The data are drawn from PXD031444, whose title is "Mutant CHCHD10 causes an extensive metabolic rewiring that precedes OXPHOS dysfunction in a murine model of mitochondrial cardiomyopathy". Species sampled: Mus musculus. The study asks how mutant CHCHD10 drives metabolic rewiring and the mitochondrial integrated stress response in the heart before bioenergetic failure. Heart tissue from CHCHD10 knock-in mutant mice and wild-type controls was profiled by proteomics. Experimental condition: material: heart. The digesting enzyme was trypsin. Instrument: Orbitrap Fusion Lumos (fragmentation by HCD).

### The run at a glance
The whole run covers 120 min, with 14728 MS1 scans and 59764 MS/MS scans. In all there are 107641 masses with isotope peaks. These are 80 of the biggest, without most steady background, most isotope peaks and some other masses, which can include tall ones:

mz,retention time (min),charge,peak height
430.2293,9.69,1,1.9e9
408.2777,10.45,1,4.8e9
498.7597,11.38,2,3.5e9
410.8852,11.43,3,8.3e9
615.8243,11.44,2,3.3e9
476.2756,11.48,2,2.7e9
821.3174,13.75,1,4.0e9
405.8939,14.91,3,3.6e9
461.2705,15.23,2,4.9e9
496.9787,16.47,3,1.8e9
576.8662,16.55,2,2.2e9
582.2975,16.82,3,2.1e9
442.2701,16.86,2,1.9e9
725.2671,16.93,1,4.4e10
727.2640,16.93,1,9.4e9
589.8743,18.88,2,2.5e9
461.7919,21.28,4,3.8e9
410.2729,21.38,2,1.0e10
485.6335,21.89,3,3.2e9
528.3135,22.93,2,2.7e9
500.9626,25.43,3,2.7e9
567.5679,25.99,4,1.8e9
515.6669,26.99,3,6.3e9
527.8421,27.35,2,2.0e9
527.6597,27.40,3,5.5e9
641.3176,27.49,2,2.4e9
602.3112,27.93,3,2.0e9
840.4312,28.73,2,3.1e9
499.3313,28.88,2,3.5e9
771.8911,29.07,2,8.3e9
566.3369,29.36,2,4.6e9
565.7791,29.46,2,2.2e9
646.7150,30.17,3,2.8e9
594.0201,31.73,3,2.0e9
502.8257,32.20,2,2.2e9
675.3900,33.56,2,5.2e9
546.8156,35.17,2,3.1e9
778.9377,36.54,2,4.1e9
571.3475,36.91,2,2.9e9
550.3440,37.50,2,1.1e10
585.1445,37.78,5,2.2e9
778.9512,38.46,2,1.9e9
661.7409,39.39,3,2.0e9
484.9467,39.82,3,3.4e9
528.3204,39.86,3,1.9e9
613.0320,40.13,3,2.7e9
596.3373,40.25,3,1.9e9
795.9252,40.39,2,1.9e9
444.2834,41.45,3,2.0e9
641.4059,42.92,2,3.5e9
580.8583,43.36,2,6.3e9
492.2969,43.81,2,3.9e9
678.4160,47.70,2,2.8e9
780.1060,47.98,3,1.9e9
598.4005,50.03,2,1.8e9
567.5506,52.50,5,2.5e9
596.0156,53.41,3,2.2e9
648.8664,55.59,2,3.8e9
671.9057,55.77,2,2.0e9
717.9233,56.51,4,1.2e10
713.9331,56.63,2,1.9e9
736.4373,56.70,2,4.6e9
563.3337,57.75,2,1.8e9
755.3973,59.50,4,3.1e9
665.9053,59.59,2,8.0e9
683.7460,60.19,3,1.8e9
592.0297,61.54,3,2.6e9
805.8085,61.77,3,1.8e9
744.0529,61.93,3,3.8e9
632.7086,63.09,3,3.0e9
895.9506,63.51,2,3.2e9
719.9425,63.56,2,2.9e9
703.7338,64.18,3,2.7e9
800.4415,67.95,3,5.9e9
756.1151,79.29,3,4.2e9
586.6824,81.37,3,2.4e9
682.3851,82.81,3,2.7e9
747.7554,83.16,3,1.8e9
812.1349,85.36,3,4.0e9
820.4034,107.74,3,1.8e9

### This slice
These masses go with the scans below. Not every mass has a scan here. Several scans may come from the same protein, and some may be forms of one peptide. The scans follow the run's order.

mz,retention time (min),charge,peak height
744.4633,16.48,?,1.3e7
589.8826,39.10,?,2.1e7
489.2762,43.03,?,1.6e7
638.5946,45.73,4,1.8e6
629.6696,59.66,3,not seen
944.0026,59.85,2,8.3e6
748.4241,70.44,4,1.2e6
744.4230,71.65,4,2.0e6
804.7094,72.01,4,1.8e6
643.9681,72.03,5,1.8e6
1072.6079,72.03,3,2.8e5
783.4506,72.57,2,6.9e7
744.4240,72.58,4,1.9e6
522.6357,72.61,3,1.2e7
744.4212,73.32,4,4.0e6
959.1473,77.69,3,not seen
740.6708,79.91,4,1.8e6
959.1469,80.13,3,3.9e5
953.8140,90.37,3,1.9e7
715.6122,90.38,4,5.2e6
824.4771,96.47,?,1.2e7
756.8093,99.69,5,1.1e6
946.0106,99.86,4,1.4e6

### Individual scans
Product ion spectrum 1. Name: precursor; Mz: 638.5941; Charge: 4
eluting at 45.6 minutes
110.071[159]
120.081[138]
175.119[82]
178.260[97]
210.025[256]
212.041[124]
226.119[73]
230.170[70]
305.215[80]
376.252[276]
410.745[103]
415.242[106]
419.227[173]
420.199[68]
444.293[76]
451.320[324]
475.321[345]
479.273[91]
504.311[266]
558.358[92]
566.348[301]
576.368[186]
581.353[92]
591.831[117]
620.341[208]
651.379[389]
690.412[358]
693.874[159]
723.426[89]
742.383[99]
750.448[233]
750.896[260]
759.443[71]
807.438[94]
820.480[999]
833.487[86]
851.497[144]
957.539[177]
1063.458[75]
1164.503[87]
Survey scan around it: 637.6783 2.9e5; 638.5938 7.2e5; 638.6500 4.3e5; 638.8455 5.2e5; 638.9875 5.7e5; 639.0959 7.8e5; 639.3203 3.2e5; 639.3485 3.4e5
Sequences that fit: {"[+304.2071]-AVTNM[+15.9949]TLNFGPQHPAAHGVLR": "almost certain"}
Fragment ions:
| m/z | ion |
|---|---|
| 820.480 | y8 |
| 690.412 | b4 |
| 475.321 | b2 |
| 376.252 | b1 |
| 750.896 | y14++ |
| 620.341 | y12++ |
| 576.368 | b3 |
| 957.539 | y9 |
| 693.874 | y13++ |
| 110.071 | imm(H) |
| 120.081 | imm(F) |
| 591.831 | y11++ |
| 410.745 | y8++ |
| 742.383 | y14-NH3++ |
| 807.438 | y15++ |
| 581.353 | y5 |
| 558.358 | b3-H2O |
| 479.273 | y9++ |
| 723.426 | y7 |
| 175.119 | y1 |
| 305.215 | whole tag |
| 444.293 | y4 |
| 226.119 | internal PQ |
| 420.199 | internal GPQH |

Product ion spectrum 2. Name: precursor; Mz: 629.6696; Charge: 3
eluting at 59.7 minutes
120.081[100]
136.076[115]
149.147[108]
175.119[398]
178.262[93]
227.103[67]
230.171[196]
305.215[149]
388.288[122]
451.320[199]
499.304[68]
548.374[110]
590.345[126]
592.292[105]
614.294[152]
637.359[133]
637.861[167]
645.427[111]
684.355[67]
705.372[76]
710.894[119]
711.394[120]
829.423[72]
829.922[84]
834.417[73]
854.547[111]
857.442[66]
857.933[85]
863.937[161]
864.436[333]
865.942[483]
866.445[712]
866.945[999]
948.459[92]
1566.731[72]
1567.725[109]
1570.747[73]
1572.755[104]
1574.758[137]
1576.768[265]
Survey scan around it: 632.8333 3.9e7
Sequences that fit: {"[+304.2071]-EK[+304.2071]MFEFYER": "almost certain"}
Fragment ions:
| m/z | ion |
|---|---|
| 175.119 | y1 |
| 637.861 | b5++ isotope |
| 614.294 | y4 |
| 305.215 | whole tag |
| 637.359 | b5++ |
| 711.394 | b6++ isotope |
| 710.894 | b6++ |
| 136.076 | imm(Y) |
| 120.081 | imm(F) |
| 499.304 | b3++ |

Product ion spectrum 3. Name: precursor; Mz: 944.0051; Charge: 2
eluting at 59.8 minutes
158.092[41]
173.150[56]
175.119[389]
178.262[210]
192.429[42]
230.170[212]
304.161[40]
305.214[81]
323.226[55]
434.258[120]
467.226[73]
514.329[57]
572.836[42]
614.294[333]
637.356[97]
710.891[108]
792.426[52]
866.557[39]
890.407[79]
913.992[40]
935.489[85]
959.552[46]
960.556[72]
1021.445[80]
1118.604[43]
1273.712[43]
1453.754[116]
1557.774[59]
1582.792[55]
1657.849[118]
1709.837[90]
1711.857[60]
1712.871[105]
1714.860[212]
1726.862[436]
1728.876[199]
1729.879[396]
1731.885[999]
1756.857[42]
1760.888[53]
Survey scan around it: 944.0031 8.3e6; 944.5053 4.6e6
Same neutral mass as scan 2, at another charge and at about the same time. Shared peaks include that scan's b5++, b6++, y1 and y4.
Sequences that fit: {"[+304.2071]-EK[+304.2071]MFEFYER": "almost certain"}
Fragment ions:
| m/z | ion |
|---|---|
| 175.119 | y1 |
| 614.294 | y4 |
| 434.258 | b1 |
| 1453.754 | y8 |
| 710.891 | b6++ |
| 1712.871 | b8 |
| 637.356 | b5++ |
| 935.489 | precursor-NH3++ |
| 305.214 | whole tag |
| 1021.445 | y7 |
| 890.407 | y6 |
| 467.226 | y3 |
| 792.426 | b7++ |
| 1273.712 | b5 |
| 572.836 | b4++ |
| 158.092 | y1-NH3 |
| 304.161 | y2 |
| 866.557 | b2 |

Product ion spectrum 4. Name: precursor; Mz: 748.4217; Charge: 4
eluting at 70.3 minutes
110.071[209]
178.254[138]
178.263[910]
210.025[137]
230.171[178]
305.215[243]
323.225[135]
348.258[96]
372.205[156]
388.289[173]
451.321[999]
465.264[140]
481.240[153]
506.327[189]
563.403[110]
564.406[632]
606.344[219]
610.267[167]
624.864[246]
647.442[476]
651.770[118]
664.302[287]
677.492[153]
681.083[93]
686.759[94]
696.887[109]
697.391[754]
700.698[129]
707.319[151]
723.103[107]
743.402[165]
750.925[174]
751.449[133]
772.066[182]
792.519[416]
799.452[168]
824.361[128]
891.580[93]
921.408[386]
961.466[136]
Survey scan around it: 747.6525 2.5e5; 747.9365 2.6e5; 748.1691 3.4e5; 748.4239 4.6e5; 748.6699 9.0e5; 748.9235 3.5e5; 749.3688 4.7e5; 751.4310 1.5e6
Sequences that fit: {"[+304.2071]-ETAHW[+31.9898]K[+304.2071]PPPWNDVDILK[+304.2071]": "highly likely"}
Fragment ions:
| m/z | ion |
|---|---|
| 451.321 | y1 |
| 697.391 | b6++ |
| 564.406 | y2 |
| 792.519 | y4 |
| 305.215 | whole tag |
| 606.344 | b3 |
| 110.071 | imm(H) |
| 772.066 | b14+++ |
| 750.925 | y10++ |
| 799.452 | y11++ |
| 610.267 | internal PPWND |
| 743.402 | b4 |
| 372.205 | b4++ |
| 481.240 | b5++ |
| 677.492 | y3 |
| 707.319 | internal PPPWND |
| 465.264 | b6+++ |
| 961.466 | b5 |
| 700.698 | b12+++ |
| 891.580 | y5 |

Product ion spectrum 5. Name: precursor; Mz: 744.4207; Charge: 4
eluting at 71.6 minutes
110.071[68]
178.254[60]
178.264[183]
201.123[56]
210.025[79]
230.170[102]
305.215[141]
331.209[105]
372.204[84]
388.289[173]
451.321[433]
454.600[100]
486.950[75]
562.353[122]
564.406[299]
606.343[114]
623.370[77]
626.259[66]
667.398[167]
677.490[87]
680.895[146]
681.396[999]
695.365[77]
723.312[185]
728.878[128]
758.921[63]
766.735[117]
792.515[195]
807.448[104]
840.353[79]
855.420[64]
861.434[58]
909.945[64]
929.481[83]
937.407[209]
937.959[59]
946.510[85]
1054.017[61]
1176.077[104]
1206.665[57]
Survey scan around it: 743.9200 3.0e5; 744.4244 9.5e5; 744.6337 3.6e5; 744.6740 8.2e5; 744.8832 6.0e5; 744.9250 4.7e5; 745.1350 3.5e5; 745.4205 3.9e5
Sequences that fit: {"[+304.2071]-ETAHWK[+304.2071]PPPW[+15.9949]NDVDILK[+304.2071]": "about even", "[+304.2071]-ETAHWK[+304.2071]PP[+15.9949]PWNDVDILK[+304.2071]": "less likely", "[+304.2071]-ETAHWK[+304.2071]PPP[+15.9949]WNDVDILK[+304.2071]": "less likely"}
The peaks do not settle the modification site.
Fragment ions (best match):
| m/z | ion |
|---|---|
| 681.396 | b6++ |
| 451.321 | y1 |
| 564.406 | y2 |
| 792.515 | y4 |
| 723.312 | internal PPPW[+15.9949]ND |
| 305.215 | whole tag |
| 766.735 | b14+++ |
| 606.343 | b3 |
| 807.448 | y11++ |
| 454.600 | b6+++ |
| 677.490 | y3 |
| 372.204 | b4++ |
| 929.481 | b5 |
| 695.365 | b12+++ |
| 486.950 | b7+++ |
| 110.071 | imm(H) |
| 626.259 | internal PPW[+15.9949]ND |
| 758.921 | y10++ |

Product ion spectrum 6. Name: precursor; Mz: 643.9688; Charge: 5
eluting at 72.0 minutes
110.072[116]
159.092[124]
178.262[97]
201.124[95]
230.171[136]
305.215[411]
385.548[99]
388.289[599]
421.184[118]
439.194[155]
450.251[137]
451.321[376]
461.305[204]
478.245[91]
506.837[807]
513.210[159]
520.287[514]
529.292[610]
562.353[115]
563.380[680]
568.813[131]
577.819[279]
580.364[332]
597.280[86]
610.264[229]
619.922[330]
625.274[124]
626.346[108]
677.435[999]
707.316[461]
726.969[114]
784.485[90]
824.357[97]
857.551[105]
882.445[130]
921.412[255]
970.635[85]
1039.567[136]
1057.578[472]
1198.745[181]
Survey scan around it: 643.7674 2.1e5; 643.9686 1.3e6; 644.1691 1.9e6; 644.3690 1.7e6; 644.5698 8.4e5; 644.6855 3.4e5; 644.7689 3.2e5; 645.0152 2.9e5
Sequences that fit: {"ETAHWK[+304.2071]PPPWNDVDILK[+304.2071]EK[+304.2071]": "almost certain"}
Fragment ions:
| m/z | ion |
|---|---|
| 677.435 | y6++ |
| 506.837 | y3++ |
| 563.380 | y4++ |
| 529.292 | b6++ |
| 520.287 | b6-H2O++ |
| 1057.578 | b6 |
| 707.316 | internal PPPWND |
| 305.215 | whole tag |
| 451.321 | y1 |
| 580.364 | y2 |
| 619.922 | y5++ |
| 577.819 | b7++ |
| 610.264 | internal PPWND |
| 513.210 | internal PWND |
| 439.194 | b4 |
| 450.251 | b9+++ |
| 1039.567 | b6-H2O |
| 568.813 | b7-H2O++ |
| 882.445 | b12++ |
| 625.274 | b5 |
| 159.092 | imm(W) |
| 421.184 | b4-H2O |
| 110.072 | imm(H) |
| 562.353 | y2-H2O |
| 726.969 | y7++ |
| 626.346 | b8++ |
| 385.548 | b7+++ |
| 478.245 | internal PPPW |
| 784.485 | y8++ |
| 597.280 | a5 |

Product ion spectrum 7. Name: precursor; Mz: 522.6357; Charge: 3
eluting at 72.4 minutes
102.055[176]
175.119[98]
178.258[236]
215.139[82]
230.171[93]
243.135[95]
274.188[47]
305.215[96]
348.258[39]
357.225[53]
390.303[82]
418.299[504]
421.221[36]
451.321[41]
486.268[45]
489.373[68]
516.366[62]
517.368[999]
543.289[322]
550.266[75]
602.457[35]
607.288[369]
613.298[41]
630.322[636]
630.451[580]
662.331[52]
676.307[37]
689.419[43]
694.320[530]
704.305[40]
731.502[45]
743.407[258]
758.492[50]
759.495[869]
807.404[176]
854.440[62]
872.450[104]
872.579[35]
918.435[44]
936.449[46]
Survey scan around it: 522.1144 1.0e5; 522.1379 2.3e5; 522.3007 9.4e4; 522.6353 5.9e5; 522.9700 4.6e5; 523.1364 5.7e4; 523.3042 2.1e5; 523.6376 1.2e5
Sequences that fit: {"[+304.2071]-LVLELSGEM[+15.9949]VR": "almost certain"}
Fragment ions:
| m/z | ion |
|---|---|
| 517.368 | b2 |
| 759.495 | b4 |
| 630.322 | y6-CH4SO |
| 630.451 | b3 |
| 694.320 | y6 |
| 418.299 | b1 |
| 607.288 | y5 |
| 543.289 | y5-CH4SO |
| 743.407 | y7-CH4SO |
| 807.404 | y7 |
| 102.055 | imm(E) |
| 872.450 | y8-CH4SO |
| 175.119 | y1 |
| 305.215 | whole tag |
| 243.135 | internal LE |
| 390.303 | a1 |
| 215.139 | internal LE-CO |
| 550.266 | y4 |
| 489.373 | a2 |
| 357.225 | y3-CH4SO |
| 274.188 | y2 |
| 936.449 | y8 |
| 486.268 | y4-CH4SO |
| 731.502 | a4 |
| 918.435 | y8-H2O |
| 676.307 | y6-H2O |
| 421.221 | y3 |
| 872.579 | b5 |
| 602.457 | a3 |

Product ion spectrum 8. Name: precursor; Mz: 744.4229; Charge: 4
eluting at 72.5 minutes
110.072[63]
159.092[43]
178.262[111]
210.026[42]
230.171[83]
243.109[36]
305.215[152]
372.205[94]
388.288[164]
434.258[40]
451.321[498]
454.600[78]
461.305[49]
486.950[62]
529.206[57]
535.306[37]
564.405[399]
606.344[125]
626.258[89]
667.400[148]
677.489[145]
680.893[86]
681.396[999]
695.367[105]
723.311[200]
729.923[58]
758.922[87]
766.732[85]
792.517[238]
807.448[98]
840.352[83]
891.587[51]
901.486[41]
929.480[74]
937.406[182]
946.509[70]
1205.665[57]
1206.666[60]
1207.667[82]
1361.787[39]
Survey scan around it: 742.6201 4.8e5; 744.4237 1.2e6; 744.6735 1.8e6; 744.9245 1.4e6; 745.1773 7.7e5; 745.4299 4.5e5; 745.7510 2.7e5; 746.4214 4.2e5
Sequences that fit: {"[+304.2071]-ETAHWK[+304.2071]PPPW[+15.9949]NDVDILK[+304.2071]": "about even", "[+304.2071]-ETAHWK[+304.2071]PPP[+15.9949]WNDVDILK[+304.2071]": "less likely", "[+304.2071]-ETAHWK[+304.2071]PP[+15.9949]PWNDVDILK[+304.2071]": "less likely"}
The peaks do not settle the modification site.
Fragment ions (best match):
| m/z | ion |
|---|---|
| 681.396 | b6++ |
| 451.321 | y1 |
| 564.405 | y2 |
| 792.517 | y4 |
| 723.311 | internal PPPW[+15.9949]ND |
| 305.215 | whole tag |
| 677.489 | y3 |
| 606.344 | b3 |
| 695.367 | b12+++ |
| 807.448 | y11++ |
| 372.205 | b4++ |
| 626.258 | internal PPW[+15.9949]ND |
| 758.922 | y10++ |
| 766.732 | b14+++ |
| 454.600 | b6+++ |
| 929.480 | b5 |
| 110.072 | imm(H) |
| 486.950 | b7+++ |
| 729.923 | b7++ |
| 529.206 | internal PW[+15.9949]ND |
| 891.587 | y5 |
| 159.092 | imm(W) |
| 901.486 | a5 |
| 434.258 | b1 |
| 1361.787 | b6 |
| 535.306 | b2 |

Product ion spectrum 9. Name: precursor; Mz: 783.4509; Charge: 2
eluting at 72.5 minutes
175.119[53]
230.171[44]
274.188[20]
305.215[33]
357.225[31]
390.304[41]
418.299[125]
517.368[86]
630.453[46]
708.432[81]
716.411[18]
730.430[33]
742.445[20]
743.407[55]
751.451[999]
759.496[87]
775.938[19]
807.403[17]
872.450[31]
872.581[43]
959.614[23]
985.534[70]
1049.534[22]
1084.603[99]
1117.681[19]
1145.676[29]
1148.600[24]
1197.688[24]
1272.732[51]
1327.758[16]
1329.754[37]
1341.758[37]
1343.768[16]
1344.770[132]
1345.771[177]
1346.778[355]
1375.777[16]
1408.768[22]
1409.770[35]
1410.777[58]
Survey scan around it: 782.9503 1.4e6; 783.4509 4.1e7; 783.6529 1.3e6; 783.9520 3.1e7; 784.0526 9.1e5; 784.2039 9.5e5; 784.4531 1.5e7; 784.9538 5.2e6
The same neutral mass as scan 7, in a different charge state and at about the same time. Recurring here: that scan's b1, b2, b3, b4, b5, y1, y2 and y7.
Sequences that fit: {"[+304.2071]-LVLELSGEM[+15.9949]VR": "almost certain"}
Fragment ions:
| m/z | ion |
|---|---|
| 751.451 | precursor-CH4SO++ |
| 418.299 | b1 |
| 1084.603 | y10-CH4SO |
| 759.496 | b4 |
| 517.368 | b2 |
| 985.534 | y9-CH4SO |
| 743.407 | y7-CH4SO |
| 175.119 | y1 |
| 630.453 | b3 |
| 872.581 | b5 |
| 390.304 | a1 |
| 305.215 | whole tag |
| 872.450 | y8-CH4SO |
| 357.225 | y3-CH4SO |
| 1145.676 | b8 |
| 1148.600 | y10 |
| 959.614 | b6 |
| 1049.534 | y9 |
| 274.188 | y2 |
| 1117.681 | a8 |
| 807.403 | y7 |

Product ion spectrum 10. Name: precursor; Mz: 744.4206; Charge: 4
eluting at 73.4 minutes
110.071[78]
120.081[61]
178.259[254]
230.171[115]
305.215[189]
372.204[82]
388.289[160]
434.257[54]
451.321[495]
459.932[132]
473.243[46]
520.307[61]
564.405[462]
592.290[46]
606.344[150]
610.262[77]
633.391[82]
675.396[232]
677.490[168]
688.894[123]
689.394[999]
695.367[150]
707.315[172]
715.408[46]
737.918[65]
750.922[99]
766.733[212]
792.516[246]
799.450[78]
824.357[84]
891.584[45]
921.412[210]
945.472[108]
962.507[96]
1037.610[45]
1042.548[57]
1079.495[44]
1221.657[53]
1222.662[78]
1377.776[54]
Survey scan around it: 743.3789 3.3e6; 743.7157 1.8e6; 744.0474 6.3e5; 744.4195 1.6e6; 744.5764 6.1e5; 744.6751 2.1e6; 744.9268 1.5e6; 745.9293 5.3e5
Against scan 4, the neutral mass is about 16.00 Da lighter. Recurring here: scan 4's b4++, y1, y2, y3, y4, y5, y10++ and y11++. Moved by the same mass, divided by the ion's charge: that scan's b5 to 945.472, b5++ to 473.243, b6++ to 689.394, b6+++ to 459.932, b12+++ to 695.367.
Sequences that fit: {"[+304.2071]-ETAHW[+15.9949]K[+304.2071]PPPWNDVDILK[+304.2071]": "more likely than not", "[+304.2071]-ETAH[+15.9949]WK[+304.2071]PPPWNDVDILK[+304.2071]": "less likely"}
The peaks do not settle the modification site.
Fragment ions (best match):
| m/z | ion |
|---|---|
| 689.394 | b6++ |
| 451.321 | y1 |
| 564.405 | y2 |
| 792.516 | y4 |
| 766.733 | b14+++ |
| 305.215 | whole tag |
| 707.315 | internal PPPWND |
| 677.490 | y3 |
| 606.344 | b3 |
| 695.367 | b12+++ |
| 459.932 | b6+++ |
| 945.472 | b5 |
| 750.922 | y10++ |
| 372.204 | b4++ |
| 799.450 | y11++ |
| 110.071 | imm(H) |
| 610.262 | internal PPWND |
| 737.918 | b7++ |
| 1042.548 | b12++ |
| 1377.776 | b6 |
| 434.257 | b1 |
| 592.290 | internal PPPWN |
| 473.243 | b5++ |
| 891.584 | y5 |

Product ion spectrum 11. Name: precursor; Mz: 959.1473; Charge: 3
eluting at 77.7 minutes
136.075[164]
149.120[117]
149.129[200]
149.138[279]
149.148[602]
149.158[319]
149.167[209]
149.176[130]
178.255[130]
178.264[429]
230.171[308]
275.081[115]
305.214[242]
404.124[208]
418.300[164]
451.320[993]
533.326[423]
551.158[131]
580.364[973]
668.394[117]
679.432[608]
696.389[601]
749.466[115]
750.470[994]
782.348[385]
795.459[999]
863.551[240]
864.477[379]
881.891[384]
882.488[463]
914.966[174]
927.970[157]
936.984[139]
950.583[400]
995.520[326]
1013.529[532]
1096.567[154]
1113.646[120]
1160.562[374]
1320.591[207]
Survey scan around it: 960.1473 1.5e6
Sequences that fit: {"[+304.2071]-LDYVSMM[+15.9949]C[+57.0215]NEQAYSIAVEK[+304.2071]": "almost certain"}
Fragment ions:
| m/z | ion |
|---|---|
| 795.459 | b4 |
| 750.470 | y4 |
| 451.320 | y1 |
| 580.364 | y2 |
| 679.432 | y3 |
| 696.389 | b3 |
| 1013.529 | b6 |
| 882.488 | b5 |
| 533.326 | b2 |
| 950.583 | y6 |
| 864.477 | b5-H2O |
| 1160.562 | b7 |
| 995.520 | b6-H2O |
| 305.214 | whole tag |
| 863.551 | y5 |
| 404.124 | internal C[+57.0215]NE |
| 1320.591 | b8 |
| 418.300 | b1 |
| 136.075 | imm(Y) |
| 1096.567 | b7-CH4SO |
| 551.158 | internal M[+15.9949]C[+57.0215]NE |
| 1113.646 | y7 |
| 668.394 | a3 |
| 275.081 | internal C[+57.0215]N |

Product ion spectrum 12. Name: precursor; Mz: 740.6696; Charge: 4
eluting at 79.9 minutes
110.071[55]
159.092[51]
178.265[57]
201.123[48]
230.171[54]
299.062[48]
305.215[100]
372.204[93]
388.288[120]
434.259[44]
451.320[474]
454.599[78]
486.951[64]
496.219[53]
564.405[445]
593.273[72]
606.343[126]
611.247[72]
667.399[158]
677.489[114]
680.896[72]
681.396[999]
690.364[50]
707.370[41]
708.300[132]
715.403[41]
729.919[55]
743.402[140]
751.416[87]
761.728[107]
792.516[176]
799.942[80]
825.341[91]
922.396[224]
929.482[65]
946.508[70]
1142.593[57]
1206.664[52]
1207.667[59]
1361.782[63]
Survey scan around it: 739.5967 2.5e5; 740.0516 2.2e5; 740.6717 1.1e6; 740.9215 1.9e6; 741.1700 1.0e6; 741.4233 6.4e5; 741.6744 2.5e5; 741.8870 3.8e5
Relative to scan 4, the neutral mass is about 31.01 Da lighter. The peaks in common include that scan's b3, b4, b4++, y1, y2, y3 and y4. Shifted by that mass, divided by the ion's charge: that scan's b12+++ to 690.364, b14+++ to 761.728.
Sequences that fit: {"[+304.2071]-ETAHWK[+304.2071]PPPWN[+0.9840]DVDILK[+304.2071]": "highly likely"}
Fragment ions:
| m/z | ion |
|---|---|
| 681.396 | b6++ |
| 451.320 | y1 |
| 564.405 | y2 |
| 792.516 | y4 |
| 743.402 | b4 |
| 708.300 | internal PPPWN[+0.9840]D |
| 606.343 | b3 |
| 677.489 | y3 |
| 761.728 | b14+++ |
| 305.215 | whole tag |
| 372.204 | b4++ |
| 751.416 | y10++ |
| 799.942 | y11++ |
| 454.599 | b6+++ |
| 611.247 | internal PPWN[+0.9840]D |
| 593.273 | internal PPPWN[+0.9840] |
| 929.482 | b5 |
| 486.951 | b7+++ |
| 1361.782 | b6 |
| 110.071 | imm(H) |
| 729.919 | b7++ |
| 496.219 | internal PPWN[+0.9840] |
| 159.092 | imm(W) |
| 690.364 | b12+++ |
| 434.259 | b1 |
| 715.403 | a4 |

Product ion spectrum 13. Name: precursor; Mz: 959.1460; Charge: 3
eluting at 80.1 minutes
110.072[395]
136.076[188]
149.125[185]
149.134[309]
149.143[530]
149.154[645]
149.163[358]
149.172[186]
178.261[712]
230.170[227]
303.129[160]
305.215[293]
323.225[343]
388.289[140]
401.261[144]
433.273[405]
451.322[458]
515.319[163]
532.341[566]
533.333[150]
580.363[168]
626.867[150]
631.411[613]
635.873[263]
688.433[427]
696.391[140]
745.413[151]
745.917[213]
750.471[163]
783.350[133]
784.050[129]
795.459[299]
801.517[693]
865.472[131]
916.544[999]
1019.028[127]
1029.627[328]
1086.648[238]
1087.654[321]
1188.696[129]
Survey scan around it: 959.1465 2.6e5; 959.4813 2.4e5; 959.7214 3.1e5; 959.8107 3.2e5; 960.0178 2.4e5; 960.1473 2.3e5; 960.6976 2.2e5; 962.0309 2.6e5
Same precursor as scan 11, but 2 min later. A modification may sit on another residue here, which would move the fragments between the two sites. The peaks in common include scan 11's b2, b3, b4, y1, y2 and y4.
Sequences that fit: {"[+304.2071]-LDYVSM[+15.9949]MC[+57.0215]NEQAYSIAVEK[+304.2071]": "about even", "[+304.2071]-LDYVSMM[+15.9949]C[+57.0215]NEQAYSIAVEK[+304.2071]": "less likely"}
The peaks do not settle the modification site.
Fragment ions (best match):
| m/z | ion |
|---|---|
| 451.322 | y1 |
| 795.459 | b4 |
| 305.215 | whole tag |
| 136.076 | imm(Y) |
| 580.363 | y2 |
| 750.471 | y4 |
| 515.319 | b2-H2O |
| 533.333 | b2 |
| 696.391 | b3 |

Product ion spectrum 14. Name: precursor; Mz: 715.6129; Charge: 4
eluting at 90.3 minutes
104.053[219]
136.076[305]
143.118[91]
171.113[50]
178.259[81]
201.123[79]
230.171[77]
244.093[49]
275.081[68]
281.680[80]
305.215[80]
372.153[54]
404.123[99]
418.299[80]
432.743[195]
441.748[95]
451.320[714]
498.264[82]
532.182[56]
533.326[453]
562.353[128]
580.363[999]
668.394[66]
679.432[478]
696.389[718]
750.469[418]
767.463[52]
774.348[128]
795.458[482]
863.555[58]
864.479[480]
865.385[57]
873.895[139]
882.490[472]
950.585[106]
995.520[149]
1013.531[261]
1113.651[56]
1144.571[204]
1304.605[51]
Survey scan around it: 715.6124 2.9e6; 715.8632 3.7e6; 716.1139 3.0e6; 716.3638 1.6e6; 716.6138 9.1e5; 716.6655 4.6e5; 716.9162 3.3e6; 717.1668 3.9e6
Compared with scan 11, this peptide measures about 16.00 Da lighter. Recurring here: that scan's b6, y1, y2, y3, y4, y5, y6 and y7. Moved by the same mass: scan 11's b7 to 1144.571, b8 to 1304.605.
Sequences that fit: {"[+304.2071]-LDYVSMMC[+57.0215]NEQAYSIAVEK[+304.2071]": "almost certain"}
Fragment ions:
| m/z | ion |
|---|---|
| 580.363 | y2 |
| 696.389 | b3 |
| 451.320 | y1 |
| 795.458 | b4 |
| 864.479 | b5-H2O |
| 679.432 | y3 |
| 882.490 | b5 |
| 533.326 | b2 |
| 750.469 | y4 |
| 136.076 | imm(Y) |
| 1013.531 | b6 |
| 104.053 | imm(M) |
| 1144.571 | b7 |
| 995.520 | b6-H2O |
| 562.353 | y2-H2O |
| 950.585 | y6 |
| 404.123 | internal C[+57.0215]NE |
| 143.118 | internal AV-CO |
| 418.299 | b1 |
| 281.680 | y2-H2O++ |
| 305.215 | whole tag |
| 201.123 | internal SI |
| 275.081 | internal C[+57.0215]N |
| 668.394 | a3 |
| 863.555 | y5 |
| 532.182 | internal C[+57.0215]NEQ |
| 1113.651 | y7 |
| 372.153 | internal NEQ |
| 767.463 | a4 |
| 1304.605 | b8 |
| 171.113 | internal AV |
| 244.093 | internal NE |

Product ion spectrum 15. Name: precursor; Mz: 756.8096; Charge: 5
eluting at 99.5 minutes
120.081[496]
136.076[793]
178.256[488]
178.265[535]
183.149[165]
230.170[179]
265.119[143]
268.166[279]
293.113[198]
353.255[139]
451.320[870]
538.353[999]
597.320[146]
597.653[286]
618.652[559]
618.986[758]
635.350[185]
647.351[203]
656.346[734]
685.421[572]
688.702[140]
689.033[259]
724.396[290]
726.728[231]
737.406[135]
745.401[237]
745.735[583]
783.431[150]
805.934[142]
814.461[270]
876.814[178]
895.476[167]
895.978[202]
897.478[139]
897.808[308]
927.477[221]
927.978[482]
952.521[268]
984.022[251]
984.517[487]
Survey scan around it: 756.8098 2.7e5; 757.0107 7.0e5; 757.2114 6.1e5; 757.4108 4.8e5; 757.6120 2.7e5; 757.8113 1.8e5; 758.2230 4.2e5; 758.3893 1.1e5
Sequences that fit: {"[+304.2071]-M[+15.9949]HAAYIRPGGVHQDLPLGLLDDIYEFSK[+304.2071]": "highly likely"}
Fragment ions:
| m/z | ion |
|---|---|
| 538.353 | y2 |
| 451.320 | y1 |
| 136.076 | imm(Y) |
| 618.986 | b14+++ isotope |
| 656.346 | b15+++ |
| 745.735 | b18+++ isotope |
| 685.421 | y3 |
| 618.652 | b14+++ |
| 120.081 | imm(F) |
| 984.517 | b15++ isotope |
| 927.978 | b14++ isotope |
| 897.808 | b22+++ isotope |
| 268.166 | internal PLG |
| 814.461 | y4 |
| 689.033 | b16+++ isotope |
| 984.022 | b15++ |
| 745.401 | b18+++ |
| 927.477 | b14++ |
| 293.113 | internal YE |
| 265.119 | internal YE-CO |
| 805.934 | b12++ |
| 688.702 | b16+++ |
| 897.478 | b22+++ |
| 737.406 | b11++ |

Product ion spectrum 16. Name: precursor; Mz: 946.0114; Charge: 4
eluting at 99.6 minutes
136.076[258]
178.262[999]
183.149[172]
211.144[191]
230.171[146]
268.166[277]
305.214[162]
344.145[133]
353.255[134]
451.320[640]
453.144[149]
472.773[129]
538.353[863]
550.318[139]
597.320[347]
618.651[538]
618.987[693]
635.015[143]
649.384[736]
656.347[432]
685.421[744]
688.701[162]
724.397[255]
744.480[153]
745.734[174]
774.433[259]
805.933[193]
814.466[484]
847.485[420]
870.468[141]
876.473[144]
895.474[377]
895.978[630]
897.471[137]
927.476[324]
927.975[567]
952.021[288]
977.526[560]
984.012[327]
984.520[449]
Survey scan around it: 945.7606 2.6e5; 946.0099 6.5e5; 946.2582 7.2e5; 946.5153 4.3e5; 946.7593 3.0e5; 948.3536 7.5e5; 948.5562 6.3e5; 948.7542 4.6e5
Sequences that fit: {"[+304.2071]-M[+15.9949]HAAYIRPGGVHQDLPLGLLDDIYEFSK[+304.2071] as its M+1 isotope": "about even", "[+304.2071]-MHAAYIRP[+15.9949]GGVHQDLPLGLLDDIYEFSK[+304.2071] as its M+1 isotope": "less likely", "[+304.2071]-MH[+15.9949]AAYIRPGGVHQDLPLGLLDDIYEFSK[+304.2071] as its M+1 isotope": "less likely", "[+304.2071]-MHAAYIRPGGVH[+15.9949]QDLPLGLLDDIYEFSK[+304.2071] as its M+1 isotope": "less likely"}
The peaks do not settle the modification site.
Fragment ions (best match):
| m/z | ion |
|---|---|
| 538.353 | y2 |
| 685.421 | y3 |
| 618.987 | b14+++ isotope |
| 451.320 | y1 |
| 927.975 | b14++ isotope |
| 977.526 | y5 |
| 618.651 | b14+++ |
| 814.466 | y4 |
| 984.520 | b15++ isotope |
| 656.347 | b15+++ |
| 984.012 | b15++ |
| 927.476 | b14++ |
| 268.166 | internal PLG |
| 136.076 | imm(Y) |
| 805.933 | b12++ |
| 211.144 | internal LP |
| 183.149 | internal LP-CO |
| 305.214 | whole tag |
| 688.701 | b16+++ |
| 897.471 | b22+++ |
| 344.145 | internal LDD |

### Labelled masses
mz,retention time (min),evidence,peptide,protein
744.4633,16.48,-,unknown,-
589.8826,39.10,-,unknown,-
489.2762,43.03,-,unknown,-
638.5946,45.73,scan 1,[+304.2071]-AVTNM[+15.9949]TLNFGPQHPAAHGVLR,Ndufs2
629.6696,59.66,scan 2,[+304.2071]-EK[+304.2071]MFEFYER,Ndufs2
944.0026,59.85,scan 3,[+304.2071]-EK[+304.2071]MFEFYER,Ndufs2
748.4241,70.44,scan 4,[+304.2071]-ETAHW[+31.9898]K[+304.2071]PPPWNDVDILK[+304.2071],Ndufs2
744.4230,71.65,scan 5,[+304.2071]-ETAHWK[+304.2071]PPPW[+15.9949]NDVDILK[+304.2071] (only a guess),"Ndufs2, if the peptide is right"
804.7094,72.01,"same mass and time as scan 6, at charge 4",ETAHWK[+304.2071]PPPWNDVDILK[+304.2071]EK[+304.2071],Ndufs2
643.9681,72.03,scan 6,ETAHWK[+304.2071]PPPWNDVDILK[+304.2071]EK[+304.2071],Ndufs2
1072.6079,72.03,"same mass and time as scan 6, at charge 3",ETAHWK[+304.2071]PPPWNDVDILK[+304.2071]EK[+304.2071],Ndufs2
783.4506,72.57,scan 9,[+304.2071]-LVLELSGEM[+15.9949]VR,Ndufs2
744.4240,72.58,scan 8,[+304.2071]-ETAHWK[+304.2071]PPPW[+15.9949]NDVDILK[+304.2071] (only a guess),"Ndufs2, if the peptide is right"
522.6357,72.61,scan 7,[+304.2071]-LVLELSGEM[+15.9949]VR,Ndufs2
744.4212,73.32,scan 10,[+304.2071]-ETAHW[+15.9949]K[+304.2071]PPPWNDVDILK[+304.2071] (uncertain),"Ndufs2, if the peptide is right"
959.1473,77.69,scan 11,[+304.2071]-LDYVSMM[+15.9949]C[+57.0215]NEQAYSIAVEK[+304.2071],Ndufs2
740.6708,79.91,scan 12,[+304.2071]-ETAHWK[+304.2071]PPPWN[+0.9840]DVDILK[+304.2071],Ndufs2
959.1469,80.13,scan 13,[+304.2071]-LDYVSM[+15.9949]MC[+57.0215]NEQAYSIAVEK[+304.2071] (site uncertain),Ndufs2
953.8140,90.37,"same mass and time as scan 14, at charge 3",[+304.2071]-LDYVSMMC[+57.0215]NEQAYSIAVEK[+304.2071],Ndufs2
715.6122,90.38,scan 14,[+304.2071]-LDYVSMMC[+57.0215]NEQAYSIAVEK[+304.2071],Ndufs2
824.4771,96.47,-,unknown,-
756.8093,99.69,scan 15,[+304.2071]-M[+15.9949]HAAYIRPGGVHQDLPLGLLDDIYEFSK[+304.2071],Ndufs2
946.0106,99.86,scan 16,[+304.2071]-M[+15.9949]HAAYIRPGGVHQDLPLGLLDDIYEFSK[+304.2071] as its M+1 isotope (site uncertain),Ndufs2

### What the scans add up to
- Scans 1, 2, 3, 4, 6, 7, 9, 11, 12, 13, 14, 15 and 16: 7 peptides of NADH dehydrogenase [ubiquinone] iron-sulfur protein 2, mitochondrial (Ndufs2, Q91WD5). These scans cover residues 57-107, 139-157, 208-216 and 222-249 of its 463 residues. Scans 5, 8 and 10 may belong here too.